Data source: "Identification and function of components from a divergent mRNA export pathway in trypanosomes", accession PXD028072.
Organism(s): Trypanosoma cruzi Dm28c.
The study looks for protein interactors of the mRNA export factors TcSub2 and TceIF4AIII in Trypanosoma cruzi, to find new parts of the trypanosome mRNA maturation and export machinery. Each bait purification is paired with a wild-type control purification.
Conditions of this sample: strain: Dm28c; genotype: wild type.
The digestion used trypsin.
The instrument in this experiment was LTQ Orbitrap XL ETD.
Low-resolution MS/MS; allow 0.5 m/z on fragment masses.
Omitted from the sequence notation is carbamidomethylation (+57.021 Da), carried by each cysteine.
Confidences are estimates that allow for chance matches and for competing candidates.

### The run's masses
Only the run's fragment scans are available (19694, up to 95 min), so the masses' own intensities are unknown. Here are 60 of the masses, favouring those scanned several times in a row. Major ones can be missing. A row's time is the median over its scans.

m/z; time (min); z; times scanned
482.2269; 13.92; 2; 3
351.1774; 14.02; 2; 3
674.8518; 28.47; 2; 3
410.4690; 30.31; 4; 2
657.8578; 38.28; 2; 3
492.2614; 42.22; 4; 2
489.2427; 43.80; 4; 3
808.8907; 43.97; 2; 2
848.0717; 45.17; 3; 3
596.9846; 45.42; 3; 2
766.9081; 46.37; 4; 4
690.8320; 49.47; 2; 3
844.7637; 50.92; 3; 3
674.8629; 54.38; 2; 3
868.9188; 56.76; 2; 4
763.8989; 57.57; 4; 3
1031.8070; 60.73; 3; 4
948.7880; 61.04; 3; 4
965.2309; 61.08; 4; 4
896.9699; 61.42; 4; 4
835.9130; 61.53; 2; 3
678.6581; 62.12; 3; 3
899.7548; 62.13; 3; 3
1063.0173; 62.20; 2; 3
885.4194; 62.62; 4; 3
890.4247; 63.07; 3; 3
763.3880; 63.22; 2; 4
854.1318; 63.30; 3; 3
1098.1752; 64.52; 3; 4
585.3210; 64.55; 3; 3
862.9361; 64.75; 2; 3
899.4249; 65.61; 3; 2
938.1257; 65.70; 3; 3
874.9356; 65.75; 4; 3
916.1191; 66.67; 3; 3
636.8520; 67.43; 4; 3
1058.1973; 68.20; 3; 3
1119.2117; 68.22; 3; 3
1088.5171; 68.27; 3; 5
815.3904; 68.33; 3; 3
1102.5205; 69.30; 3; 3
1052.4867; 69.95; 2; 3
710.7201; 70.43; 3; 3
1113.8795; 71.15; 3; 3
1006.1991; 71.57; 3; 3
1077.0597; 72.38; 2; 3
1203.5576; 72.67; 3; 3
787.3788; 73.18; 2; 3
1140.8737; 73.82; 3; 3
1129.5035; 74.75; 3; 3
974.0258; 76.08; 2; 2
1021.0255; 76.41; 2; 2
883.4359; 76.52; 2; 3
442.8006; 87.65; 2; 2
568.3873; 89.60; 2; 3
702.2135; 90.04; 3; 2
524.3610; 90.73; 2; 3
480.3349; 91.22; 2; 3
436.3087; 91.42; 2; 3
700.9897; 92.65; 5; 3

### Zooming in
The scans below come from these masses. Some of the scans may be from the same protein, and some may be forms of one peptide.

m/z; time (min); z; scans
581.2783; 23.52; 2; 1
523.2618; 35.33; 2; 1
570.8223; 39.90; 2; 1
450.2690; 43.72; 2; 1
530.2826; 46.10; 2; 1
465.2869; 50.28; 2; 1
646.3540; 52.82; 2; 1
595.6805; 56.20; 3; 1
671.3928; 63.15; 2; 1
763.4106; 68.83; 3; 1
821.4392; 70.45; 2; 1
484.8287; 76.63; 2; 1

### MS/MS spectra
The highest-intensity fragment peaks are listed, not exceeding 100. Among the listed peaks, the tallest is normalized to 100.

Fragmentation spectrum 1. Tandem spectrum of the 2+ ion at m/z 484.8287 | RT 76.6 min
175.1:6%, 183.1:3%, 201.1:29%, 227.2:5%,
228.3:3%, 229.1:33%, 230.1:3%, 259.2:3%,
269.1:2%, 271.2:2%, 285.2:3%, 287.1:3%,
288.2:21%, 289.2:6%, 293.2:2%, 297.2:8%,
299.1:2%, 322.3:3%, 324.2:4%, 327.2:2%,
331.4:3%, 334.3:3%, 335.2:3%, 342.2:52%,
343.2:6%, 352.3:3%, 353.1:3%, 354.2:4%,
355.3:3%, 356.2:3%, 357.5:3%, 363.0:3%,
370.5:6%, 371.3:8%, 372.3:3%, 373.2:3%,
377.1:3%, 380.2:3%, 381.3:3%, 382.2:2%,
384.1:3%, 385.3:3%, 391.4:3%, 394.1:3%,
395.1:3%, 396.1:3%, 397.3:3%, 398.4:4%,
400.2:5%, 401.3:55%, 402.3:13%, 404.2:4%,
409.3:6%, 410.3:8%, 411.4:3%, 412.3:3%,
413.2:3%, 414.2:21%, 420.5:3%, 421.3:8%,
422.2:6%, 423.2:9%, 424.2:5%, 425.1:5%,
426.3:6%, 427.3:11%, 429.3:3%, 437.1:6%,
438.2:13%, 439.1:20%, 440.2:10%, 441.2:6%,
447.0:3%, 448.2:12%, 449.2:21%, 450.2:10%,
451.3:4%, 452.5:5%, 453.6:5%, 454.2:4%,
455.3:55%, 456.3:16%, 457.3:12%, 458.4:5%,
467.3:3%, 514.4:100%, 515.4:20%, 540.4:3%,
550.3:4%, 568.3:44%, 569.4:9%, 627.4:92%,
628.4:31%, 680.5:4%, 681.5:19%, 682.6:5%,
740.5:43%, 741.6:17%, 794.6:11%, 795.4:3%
Matched peaks: 514.4: y(4), 627.4: y(5), 401.3: y(3), 455.3: b(4), 342.2: b(3), 568.3: b(5), 740.5: y(6), 229.1: b(2), 628.4: y(5) isotope, 201.1: a(2), 288.2: y(2), 515.4: y(4) isotope, 681.5: b(6), 741.6: y(6) isotope, 456.3: b(4) isotope, 402.3: y(3) isotope, 794.6: b(7), 427.3: y(7)²⁺ or a(4), 569.4: b(5) isotope, 175.1: y(1), 682.6: b(6) isotope, 550.3: b(5)-H2O, 324.2: b(3)-H2O, 795.4: b(7) isotope
Possible sequences:
1. DLLLLILR - probable
2. DLLLIILR - outside chance
Leucine and isoleucine cannot be told apart here.

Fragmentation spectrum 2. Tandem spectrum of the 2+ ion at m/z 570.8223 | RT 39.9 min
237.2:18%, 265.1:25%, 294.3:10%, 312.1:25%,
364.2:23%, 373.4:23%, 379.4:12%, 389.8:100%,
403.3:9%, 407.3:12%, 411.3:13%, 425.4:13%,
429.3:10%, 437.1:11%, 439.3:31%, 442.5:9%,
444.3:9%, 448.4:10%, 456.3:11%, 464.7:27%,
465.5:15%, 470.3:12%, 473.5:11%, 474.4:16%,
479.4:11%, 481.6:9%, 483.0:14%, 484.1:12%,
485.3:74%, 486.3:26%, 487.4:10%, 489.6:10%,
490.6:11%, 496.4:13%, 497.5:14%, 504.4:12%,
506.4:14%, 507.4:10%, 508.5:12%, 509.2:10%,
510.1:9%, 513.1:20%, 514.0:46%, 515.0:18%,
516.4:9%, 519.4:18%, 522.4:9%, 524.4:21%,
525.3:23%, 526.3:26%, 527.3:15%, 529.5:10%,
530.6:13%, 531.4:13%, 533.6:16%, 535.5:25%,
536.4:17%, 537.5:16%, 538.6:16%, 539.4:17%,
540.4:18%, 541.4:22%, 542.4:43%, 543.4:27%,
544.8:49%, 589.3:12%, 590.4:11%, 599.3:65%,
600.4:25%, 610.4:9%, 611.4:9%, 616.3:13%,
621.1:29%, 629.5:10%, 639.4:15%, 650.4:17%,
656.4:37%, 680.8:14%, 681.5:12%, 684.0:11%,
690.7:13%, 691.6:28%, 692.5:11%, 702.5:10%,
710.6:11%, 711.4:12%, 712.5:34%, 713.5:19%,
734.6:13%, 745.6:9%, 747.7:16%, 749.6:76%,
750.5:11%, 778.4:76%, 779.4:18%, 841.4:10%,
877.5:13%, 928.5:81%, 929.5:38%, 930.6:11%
Matched peaks: 928.5: y(8), 485.3: y(4), 599.3: y(5), 542.4: b(5), 929.5: y(8) isotope, 656.4: b(6), 712.5: y(6), 486.3: y(4) isotope, 600.4: y(5) isotope, 524.4: b(5)-H2O, 713.5: y(6) isotope, 639.4: b(6)-NH3, 411.3: b(4)-H2O, 841.4: y(7), 429.3: b(4)
Possible sequences:
1. LVSELNPNVR - secure

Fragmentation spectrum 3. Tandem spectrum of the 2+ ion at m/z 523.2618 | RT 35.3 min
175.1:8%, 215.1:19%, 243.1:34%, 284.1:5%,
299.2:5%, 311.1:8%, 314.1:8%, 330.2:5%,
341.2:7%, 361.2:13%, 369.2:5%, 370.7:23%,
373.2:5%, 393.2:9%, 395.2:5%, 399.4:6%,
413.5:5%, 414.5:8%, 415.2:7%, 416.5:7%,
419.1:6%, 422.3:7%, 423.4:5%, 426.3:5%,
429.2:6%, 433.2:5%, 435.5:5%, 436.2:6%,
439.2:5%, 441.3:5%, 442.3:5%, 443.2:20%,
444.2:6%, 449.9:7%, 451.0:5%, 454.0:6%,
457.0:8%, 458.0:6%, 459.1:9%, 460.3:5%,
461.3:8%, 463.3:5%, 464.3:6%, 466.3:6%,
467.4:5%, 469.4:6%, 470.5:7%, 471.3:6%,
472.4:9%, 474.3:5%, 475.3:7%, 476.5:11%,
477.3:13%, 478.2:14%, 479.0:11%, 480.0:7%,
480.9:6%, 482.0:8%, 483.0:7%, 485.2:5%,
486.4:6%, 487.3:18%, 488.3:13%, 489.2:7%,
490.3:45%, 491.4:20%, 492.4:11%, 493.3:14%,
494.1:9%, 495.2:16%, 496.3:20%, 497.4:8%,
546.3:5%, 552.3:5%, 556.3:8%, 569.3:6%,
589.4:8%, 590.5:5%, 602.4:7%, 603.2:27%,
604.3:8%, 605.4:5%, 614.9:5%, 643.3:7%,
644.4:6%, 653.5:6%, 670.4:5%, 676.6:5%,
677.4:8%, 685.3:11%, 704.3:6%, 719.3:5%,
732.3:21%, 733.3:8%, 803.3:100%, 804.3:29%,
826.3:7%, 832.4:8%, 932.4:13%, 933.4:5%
Matched peaks: 803.3: y(7), 490.3: y(4), 243.1: b(2), 804.3: y(7) isotope, 603.2: y(5), 732.3: y(6), 443.2: b(4), 491.4: y(4) isotope, 215.1: a(2), 932.4: y(8), 361.2: y(3), 685.3: b(6), 314.1: b(3), 175.1: y(1), 733.3: y(6) isotope, 604.3: y(5) isotope, 556.3: b(5), 444.2: b(4) isotope, 933.4: y(8) isotope
Possible sequences:
1. IEAELEADR - secure

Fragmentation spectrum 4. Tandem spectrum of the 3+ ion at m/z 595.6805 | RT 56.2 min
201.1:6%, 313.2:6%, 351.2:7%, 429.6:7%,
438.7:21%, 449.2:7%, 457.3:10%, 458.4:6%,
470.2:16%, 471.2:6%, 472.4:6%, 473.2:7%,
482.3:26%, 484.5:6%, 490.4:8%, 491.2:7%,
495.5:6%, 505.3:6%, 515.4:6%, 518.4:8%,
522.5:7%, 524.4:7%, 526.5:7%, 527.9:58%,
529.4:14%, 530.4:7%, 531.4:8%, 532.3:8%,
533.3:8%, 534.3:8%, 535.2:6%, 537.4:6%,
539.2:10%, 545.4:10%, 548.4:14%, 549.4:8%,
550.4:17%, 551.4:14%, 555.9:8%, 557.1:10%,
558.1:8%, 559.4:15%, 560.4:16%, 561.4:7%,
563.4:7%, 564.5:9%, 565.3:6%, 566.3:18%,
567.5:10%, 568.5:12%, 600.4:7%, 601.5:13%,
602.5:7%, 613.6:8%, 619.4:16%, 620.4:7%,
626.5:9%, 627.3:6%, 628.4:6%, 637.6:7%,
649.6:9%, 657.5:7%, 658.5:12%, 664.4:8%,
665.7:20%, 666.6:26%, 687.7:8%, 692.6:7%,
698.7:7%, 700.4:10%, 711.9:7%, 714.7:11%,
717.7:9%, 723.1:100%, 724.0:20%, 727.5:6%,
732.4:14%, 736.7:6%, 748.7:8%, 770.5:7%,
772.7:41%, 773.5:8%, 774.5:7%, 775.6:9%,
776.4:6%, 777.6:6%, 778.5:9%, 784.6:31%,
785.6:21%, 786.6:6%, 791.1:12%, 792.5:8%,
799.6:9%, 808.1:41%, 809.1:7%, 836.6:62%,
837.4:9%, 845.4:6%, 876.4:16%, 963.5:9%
Matched peaks: 723.1: y(14)²⁺, 836.6: y(17)²⁺, 772.7: y(15)²⁺, 808.1: y(16)²⁺, 566.3: b(7)-NH3, 539.2: y(16)³⁺, 545.4: y(10)²⁺, 664.4: y(6), 351.2: y(3), 637.6: y(12)²⁺
Possible sequences:
1. LGAVNGALLAIKPTDFGK - secure

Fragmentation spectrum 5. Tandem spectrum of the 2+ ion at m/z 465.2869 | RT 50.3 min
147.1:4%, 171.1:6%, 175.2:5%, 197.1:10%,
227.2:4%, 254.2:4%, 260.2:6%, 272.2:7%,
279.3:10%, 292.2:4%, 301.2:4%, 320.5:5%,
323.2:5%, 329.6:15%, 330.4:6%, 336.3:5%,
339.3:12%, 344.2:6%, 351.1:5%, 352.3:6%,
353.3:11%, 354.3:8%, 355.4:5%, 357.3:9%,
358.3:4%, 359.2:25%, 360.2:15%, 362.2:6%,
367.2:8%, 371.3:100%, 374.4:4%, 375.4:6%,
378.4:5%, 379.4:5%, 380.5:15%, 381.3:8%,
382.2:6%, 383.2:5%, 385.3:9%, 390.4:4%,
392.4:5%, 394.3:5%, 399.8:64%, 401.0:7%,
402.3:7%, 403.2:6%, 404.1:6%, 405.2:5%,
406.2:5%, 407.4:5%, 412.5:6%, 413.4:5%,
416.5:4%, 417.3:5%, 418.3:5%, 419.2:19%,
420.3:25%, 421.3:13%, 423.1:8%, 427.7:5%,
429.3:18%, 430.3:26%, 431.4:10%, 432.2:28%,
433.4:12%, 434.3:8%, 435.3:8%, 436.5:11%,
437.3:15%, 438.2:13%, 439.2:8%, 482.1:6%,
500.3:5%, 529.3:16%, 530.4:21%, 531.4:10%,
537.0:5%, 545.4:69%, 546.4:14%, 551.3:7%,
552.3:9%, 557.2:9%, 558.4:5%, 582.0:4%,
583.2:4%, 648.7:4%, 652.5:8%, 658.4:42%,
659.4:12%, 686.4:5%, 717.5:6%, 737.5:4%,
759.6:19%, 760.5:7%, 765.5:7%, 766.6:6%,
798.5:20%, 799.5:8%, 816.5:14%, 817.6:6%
Matched peaks: 371.3: y(7)-H2O²⁺, 545.4: y(5), 399.8: y(8)-H2O²⁺, 658.4: y(6), 430.3: y(4), 798.5: y(8)-H2O, 759.6: y(7), 529.3: a(6), 380.5: y(7)²⁺, 546.4: y(5) isotope, 816.5: y(8), 659.4: y(6) isotope, 431.4: y(4) isotope, 357.3: a(4), 557.2: b(6), 385.3: b(4), 367.2: b(4)-H2O, 652.5: b(7)-H2O, 272.2: b(3), 760.5: y(7) isotope, 765.5: b(8)-H2O, 260.2: y(2), 817.6: y(8) isotope, 171.1: b(2), 500.3: b(5), 254.2: b(3)-H2O, 147.1: y(1)
Possible sequences:
1. LGTIDGILK - secure

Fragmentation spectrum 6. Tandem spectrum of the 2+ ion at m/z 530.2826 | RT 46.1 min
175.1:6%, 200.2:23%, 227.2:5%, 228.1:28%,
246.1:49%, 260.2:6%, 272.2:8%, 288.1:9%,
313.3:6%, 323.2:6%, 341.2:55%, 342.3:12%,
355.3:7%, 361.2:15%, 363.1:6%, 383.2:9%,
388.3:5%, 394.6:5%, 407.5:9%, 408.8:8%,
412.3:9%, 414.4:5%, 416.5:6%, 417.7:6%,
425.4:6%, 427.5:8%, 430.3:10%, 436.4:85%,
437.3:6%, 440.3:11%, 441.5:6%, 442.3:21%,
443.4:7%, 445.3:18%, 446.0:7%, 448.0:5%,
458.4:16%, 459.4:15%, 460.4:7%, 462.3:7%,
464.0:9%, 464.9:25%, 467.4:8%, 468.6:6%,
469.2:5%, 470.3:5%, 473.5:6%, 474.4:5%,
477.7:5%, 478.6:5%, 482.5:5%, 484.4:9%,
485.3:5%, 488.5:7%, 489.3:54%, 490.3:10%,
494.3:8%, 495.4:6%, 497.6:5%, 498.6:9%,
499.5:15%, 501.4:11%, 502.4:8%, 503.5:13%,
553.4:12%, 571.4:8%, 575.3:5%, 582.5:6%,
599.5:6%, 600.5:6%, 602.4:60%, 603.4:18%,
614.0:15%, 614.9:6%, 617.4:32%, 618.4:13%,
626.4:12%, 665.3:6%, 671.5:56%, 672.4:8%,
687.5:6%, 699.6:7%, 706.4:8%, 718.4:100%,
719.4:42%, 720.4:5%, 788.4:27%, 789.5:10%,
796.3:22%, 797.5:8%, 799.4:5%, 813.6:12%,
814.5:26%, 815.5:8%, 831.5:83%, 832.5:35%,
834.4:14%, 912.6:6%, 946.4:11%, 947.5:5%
Matched peaks: 602.4: y(5), 489.3: y(4), 246.1: y(2), 228.1: y(2)-H2O, 788.4: y(6), 814.5: b(7), 796.3: b(7)-H2O, 445.3: y(7)²⁺, 603.4: y(5) isotope, 458.4: b(4), 361.2: y(3), 553.4: b(5)-H2O, 440.3: b(4)-H2O, 946.4: y(8), 789.5: y(6) isotope, 490.3: y(4) isotope, 815.5: b(7) isotope, 272.2: b(3), 571.4: b(5), 175.1: y(1), 947.5: y(8) isotope
Possible sequences:
1. IGTWLQDAR - secure

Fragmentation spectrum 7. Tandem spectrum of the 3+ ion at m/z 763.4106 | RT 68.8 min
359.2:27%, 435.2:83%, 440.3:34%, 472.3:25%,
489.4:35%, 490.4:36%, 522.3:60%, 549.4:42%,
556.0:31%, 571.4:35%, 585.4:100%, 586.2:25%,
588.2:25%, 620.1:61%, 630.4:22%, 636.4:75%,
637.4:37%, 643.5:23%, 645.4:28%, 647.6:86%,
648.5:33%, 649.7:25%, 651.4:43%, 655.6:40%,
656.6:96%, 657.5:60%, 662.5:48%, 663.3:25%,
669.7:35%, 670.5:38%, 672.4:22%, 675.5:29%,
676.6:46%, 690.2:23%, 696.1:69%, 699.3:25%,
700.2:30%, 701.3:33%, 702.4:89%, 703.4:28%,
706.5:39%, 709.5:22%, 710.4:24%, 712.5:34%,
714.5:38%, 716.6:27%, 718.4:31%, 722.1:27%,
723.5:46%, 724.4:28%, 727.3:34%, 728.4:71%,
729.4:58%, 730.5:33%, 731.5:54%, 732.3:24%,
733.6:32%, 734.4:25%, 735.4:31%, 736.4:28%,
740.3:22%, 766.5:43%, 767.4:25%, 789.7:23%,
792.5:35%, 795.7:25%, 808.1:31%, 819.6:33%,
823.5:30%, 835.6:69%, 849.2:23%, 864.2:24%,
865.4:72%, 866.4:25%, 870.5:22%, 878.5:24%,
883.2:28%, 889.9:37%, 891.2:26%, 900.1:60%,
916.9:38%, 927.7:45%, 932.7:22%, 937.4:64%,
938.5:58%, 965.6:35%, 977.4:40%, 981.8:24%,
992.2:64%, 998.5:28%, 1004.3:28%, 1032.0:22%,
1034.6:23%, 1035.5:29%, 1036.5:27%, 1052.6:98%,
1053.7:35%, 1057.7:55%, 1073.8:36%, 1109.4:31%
Matched peaks: 1052.6: y(19)²⁺, 435.2: y(3), 865.4: y(7), 522.3: y(4), 1057.7: b(20)²⁺, 927.7: b(18)²⁺, 651.4: y(5), 766.5: y(6), 655.6: y(11)²⁺, 670.5: b(7), 490.4: b(10)²⁺, 819.6: b(16)²⁺, 1109.4: y(9), 1004.3: y(18)²⁺, 767.4: y(6) isotope
Possible sequences:
1. LAPPPPPVPLTVDEVDESFIR - probable

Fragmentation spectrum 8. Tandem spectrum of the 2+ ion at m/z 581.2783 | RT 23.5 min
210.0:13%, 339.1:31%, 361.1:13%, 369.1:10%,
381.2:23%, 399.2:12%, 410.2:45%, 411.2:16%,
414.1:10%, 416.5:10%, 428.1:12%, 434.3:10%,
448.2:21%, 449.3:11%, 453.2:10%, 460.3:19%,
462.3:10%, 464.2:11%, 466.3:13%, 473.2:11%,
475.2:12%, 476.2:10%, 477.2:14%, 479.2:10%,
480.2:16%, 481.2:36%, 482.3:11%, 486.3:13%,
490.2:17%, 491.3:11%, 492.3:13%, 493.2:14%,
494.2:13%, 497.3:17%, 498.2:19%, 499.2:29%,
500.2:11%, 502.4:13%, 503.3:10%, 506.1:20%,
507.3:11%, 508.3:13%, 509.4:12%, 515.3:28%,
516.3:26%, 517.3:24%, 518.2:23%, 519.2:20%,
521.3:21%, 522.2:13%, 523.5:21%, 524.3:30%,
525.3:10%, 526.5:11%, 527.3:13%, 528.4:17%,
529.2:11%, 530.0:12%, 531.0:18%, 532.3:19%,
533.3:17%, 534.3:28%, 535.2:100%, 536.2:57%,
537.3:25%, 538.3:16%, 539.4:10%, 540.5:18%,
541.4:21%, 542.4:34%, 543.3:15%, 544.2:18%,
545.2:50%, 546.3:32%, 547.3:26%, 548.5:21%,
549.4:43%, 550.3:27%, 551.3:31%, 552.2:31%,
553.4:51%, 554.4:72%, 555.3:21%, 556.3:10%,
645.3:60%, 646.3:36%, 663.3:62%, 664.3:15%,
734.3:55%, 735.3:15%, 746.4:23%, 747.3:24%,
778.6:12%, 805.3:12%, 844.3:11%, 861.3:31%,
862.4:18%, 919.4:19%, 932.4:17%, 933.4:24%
Matched peaks: 535.2: y(5), 663.3: y(6), 734.3: y(7), 410.2: b(4)-H2O, 481.2: b(5)-H2O, 339.1: b(3)-H2O, 499.2: b(5), 448.2: y(4), 919.4: y(9), 664.3: y(6) isotope, 735.3: y(7) isotope, 361.1: y(3), 428.1: b(4), 805.3: y(8), 482.3: b(5)-H2O isotope, 500.2: b(5) isotope
Possible sequences:
1. EINAAQSSGER - secure

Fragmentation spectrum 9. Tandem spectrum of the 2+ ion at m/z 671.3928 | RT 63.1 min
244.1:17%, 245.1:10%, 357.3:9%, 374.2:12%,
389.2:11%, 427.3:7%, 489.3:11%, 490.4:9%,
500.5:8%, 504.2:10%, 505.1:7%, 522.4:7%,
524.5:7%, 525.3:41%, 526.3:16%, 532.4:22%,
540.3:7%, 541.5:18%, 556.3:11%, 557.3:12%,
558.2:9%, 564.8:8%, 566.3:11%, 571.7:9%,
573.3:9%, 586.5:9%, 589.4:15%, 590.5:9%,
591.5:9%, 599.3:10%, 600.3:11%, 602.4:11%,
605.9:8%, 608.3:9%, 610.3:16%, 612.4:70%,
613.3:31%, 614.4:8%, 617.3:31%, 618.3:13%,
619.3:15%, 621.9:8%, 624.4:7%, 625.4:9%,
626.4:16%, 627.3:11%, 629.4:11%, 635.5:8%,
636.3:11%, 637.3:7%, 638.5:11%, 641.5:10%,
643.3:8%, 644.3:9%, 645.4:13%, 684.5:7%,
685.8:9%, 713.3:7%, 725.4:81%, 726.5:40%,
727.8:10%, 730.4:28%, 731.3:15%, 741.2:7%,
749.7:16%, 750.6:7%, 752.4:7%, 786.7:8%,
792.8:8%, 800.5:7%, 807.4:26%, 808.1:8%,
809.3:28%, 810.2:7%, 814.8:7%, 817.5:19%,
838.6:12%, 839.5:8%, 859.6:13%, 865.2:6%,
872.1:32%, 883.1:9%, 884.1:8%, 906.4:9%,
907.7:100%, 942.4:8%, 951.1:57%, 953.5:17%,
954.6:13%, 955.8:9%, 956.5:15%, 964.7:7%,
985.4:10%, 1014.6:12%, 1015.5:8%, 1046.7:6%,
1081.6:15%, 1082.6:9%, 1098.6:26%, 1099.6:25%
Matched peaks: 725.4: y(7), 612.4: y(6), 525.3: y(5), 726.5: y(7) isotope, 617.3: b(5), 613.3: y(6) isotope, 730.4: b(6), 1098.6: b(10), 817.5: b(7), 541.5: y(10)²⁺, 953.5: y(9), 244.1: y(2), 526.3: y(5) isotope, 1081.6: y(10), 731.3: b(6) isotope, 618.3: b(5) isotope, 954.6: y(9) isotope, 838.6: y(8), 389.2: b(3), 600.3: b(5)-NH3, 599.3: b(5)-H2O, 504.2: b(4), 357.3: y(3), 1082.6: y(10) isotope, 839.5: y(8) isotope, 800.5: b(7)-NH3
Possible sequences:
1. FLQDILSPALPK - secure

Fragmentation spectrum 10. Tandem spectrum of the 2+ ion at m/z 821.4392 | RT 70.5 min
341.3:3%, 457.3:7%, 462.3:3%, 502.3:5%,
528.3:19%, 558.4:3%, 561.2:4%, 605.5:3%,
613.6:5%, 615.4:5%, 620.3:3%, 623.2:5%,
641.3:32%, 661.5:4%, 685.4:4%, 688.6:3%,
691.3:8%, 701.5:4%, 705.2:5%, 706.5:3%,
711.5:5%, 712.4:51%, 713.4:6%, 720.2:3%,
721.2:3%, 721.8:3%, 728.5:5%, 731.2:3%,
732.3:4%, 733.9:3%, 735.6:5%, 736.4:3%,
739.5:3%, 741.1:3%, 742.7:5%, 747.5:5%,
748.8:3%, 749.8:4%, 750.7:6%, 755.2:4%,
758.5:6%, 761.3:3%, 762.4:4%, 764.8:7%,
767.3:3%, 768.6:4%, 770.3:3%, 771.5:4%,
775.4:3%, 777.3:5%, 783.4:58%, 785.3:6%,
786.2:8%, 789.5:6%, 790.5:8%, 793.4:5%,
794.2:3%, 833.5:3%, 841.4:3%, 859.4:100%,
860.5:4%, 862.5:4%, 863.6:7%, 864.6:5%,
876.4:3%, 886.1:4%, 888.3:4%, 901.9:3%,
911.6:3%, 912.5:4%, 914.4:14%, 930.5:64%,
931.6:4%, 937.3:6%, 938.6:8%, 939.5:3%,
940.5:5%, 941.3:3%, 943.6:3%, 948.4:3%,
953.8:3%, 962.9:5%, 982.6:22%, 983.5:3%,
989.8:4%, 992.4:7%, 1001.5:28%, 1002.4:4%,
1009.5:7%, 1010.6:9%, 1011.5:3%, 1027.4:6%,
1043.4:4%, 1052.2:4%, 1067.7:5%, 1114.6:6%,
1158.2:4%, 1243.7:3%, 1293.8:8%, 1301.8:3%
Matched peaks: 859.4: y(9), 930.5: y(10), 783.4: b(8), 712.4: b(7), 641.3: b(6), 1001.5: y(11), 528.3: b(5), 1293.8: b(14), 691.3: y(7), 713.4: b(7) isotope, 1114.6: y(12), 623.2: b(6)-H2O, 762.4: y(8), 1002.4: y(11) isotope, 931.6: y(10) isotope, 860.5: y(9) isotope, 862.5: b(9)-H2O, 912.5: y(10)-H2O, 620.3: y(6), 841.4: y(9)-H2O, 462.3: y(4)
Possible sequences:
1. (ac)-SVVEAIAAPAASAIDSK - secure

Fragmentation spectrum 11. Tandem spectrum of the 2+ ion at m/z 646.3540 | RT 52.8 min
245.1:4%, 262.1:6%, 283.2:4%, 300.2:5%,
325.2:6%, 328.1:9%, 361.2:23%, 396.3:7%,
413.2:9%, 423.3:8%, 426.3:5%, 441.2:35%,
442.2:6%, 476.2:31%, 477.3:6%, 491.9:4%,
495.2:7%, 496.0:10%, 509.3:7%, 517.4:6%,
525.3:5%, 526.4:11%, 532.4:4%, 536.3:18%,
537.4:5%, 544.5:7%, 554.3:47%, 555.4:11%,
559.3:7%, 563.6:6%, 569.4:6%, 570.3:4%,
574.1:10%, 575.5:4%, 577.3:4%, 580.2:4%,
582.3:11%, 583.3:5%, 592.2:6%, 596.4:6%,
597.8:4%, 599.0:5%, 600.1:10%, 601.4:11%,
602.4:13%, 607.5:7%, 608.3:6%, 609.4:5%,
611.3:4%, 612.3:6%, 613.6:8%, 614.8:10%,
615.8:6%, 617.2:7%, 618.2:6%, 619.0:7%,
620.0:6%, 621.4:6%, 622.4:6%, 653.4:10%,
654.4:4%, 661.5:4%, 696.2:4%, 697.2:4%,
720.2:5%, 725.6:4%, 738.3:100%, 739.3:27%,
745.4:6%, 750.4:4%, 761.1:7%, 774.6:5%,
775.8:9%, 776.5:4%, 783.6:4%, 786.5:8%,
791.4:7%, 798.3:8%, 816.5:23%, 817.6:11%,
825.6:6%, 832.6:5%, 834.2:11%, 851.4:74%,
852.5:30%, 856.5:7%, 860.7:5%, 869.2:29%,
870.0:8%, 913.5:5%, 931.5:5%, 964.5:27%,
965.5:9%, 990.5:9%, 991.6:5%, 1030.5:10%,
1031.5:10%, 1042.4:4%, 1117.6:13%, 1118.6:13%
Matched peaks: 738.3: y(6), 851.4: y(7), 554.3: b(7), 441.2: b(6), 476.2: y(4), 852.5: y(7) isotope, 964.5: y(8), 739.3: y(6) isotope, 361.2: y(3), 816.5: b(9), 536.3: b(7)-H2O, 1117.6: b(12), 555.4: b(7) isotope, 817.6: b(9) isotope, 582.3: y(11)²⁺, 653.4: b(8), 1030.5: b(11), 413.2: a(6), 965.5: y(8) isotope, 328.1: b(5), 798.3: b(9)-H2O, 442.2: b(6) isotope, 262.1: y(2), 477.3: y(4) isotope, 537.4: b(7)-H2O isotope, 300.2: a(5), 931.5: b(10), 913.5: b(10)-H2O, 245.1: y(2)-NH3, 654.4: b(8) isotope
Possible sequences:
1. GAAGALLVYDVSR - secure

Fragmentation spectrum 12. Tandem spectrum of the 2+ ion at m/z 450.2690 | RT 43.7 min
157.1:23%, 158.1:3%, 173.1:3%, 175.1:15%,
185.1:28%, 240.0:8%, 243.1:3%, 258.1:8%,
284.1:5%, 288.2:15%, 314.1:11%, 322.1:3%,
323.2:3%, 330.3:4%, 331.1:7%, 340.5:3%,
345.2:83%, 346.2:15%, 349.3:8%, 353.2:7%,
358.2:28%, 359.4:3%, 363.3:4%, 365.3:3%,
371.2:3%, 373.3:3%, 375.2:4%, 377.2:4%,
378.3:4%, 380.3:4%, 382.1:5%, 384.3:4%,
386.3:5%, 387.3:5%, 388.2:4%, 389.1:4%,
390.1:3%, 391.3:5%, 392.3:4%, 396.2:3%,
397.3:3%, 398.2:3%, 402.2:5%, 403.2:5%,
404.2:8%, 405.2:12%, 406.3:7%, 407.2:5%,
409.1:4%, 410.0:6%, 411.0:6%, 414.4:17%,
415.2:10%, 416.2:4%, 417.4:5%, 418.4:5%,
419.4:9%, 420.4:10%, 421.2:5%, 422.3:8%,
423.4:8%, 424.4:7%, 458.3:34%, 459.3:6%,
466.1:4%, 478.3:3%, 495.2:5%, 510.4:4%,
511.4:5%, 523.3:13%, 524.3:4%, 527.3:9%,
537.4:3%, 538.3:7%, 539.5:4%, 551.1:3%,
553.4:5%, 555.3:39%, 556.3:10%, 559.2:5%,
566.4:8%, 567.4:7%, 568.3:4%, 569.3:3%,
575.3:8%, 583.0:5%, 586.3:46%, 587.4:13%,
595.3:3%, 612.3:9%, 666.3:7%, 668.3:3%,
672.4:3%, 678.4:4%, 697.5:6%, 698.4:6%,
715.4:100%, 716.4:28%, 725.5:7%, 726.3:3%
Matched peaks: 715.4: y(6), 345.2: y(3), 586.3: y(5), 555.3: b(5), 458.3: y(4), 716.4: y(6) isotope, 185.1: b(2), 358.2: y(6)²⁺, 157.1: a(2) or y(1)-H2O, 175.1: y(1), 288.2: y(2), 587.4: y(5) isotope, 314.1: b(3), 556.3: b(5) isotope, 527.3: a(5), 612.3: b(6), 538.3: b(5)-NH3, 725.5: b(7), 459.3: y(4) isotope, 726.3: b(7) isotope, 595.3: b(6)-NH3
Possible sequences:
1. ALEQLGLR - secure

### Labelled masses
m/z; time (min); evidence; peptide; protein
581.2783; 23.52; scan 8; EINAAQSSGER; Ubiquitin-like 1-activating enzyme E1A (A0A2V2W1P3)
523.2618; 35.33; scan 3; IEAELEADR; RRM domain-containing protein (A0A2V2VAH9)
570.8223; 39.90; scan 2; LVSELNPNVR; Ubiquitin-like 1-activating enzyme E1A (A0A2V2W1P3)
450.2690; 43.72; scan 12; ALEQLGLR; Putative retrotransposon hot spot (RHS) protein (A0A2V2ULH4)
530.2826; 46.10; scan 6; IGTWLQDAR; Ras-related protein Rab-14 (A0A2V2W9E7)
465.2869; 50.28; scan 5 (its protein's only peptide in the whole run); LGTIDGILK; PH domain-containing protein (A0A7J6XRH5) (rests on one peptide)
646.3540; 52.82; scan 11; GAAGALLVYDVSR; Ras-related protein Rab-14 (A0A2V2W9E7)
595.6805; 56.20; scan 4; LGAVNGALLAIKPTDFGK; Putative retrotransposon hot spot (RHS) protein (A0A2V2ULH4)
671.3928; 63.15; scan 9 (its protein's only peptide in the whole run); FLQDILSPALPK; Pumilio (V5DSY9) (rests on one peptide)
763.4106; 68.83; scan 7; LAPPPPPVPLTVDEVDESFIR; Ubiquitin-like 1-activating enzyme E1A (A0A2V2W1P3)
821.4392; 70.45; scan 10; (ac)-SVVEAIAAPAASAIDSK; Ubiquitin-like 1-activating enzyme E1A (A0A2V2W1P3)
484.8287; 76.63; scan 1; DLLLLILR; Putative retrotransposon hot spot (RHS) protein (A0A2V2ULH4)

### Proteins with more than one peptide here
- Scans 1, 4 and 12: 3 peptides of Putative retrotransposon hot spot (RHS) protein (C4B63_195g5, A0A2V2ULH4). These scans cover residues 688-705, 764-771 and 780-787 of its 977 residues.
- Scans 2, 7, 8 and 10: 4 peptides of Ubiquitin-like 1-activating enzyme E1A (C4B63_2g786, A0A2V2W1P3). These scans cover residues 53-69, 155-164, 442-462 and 758-768 of its 1214 residues.
- Scans 6 and 11: 2 peptides of Ras-related protein Rab-14 (C3747_136g78, A0A2V2W9E7). These scans cover residues 78-90 and 97-105 of its 211 residues.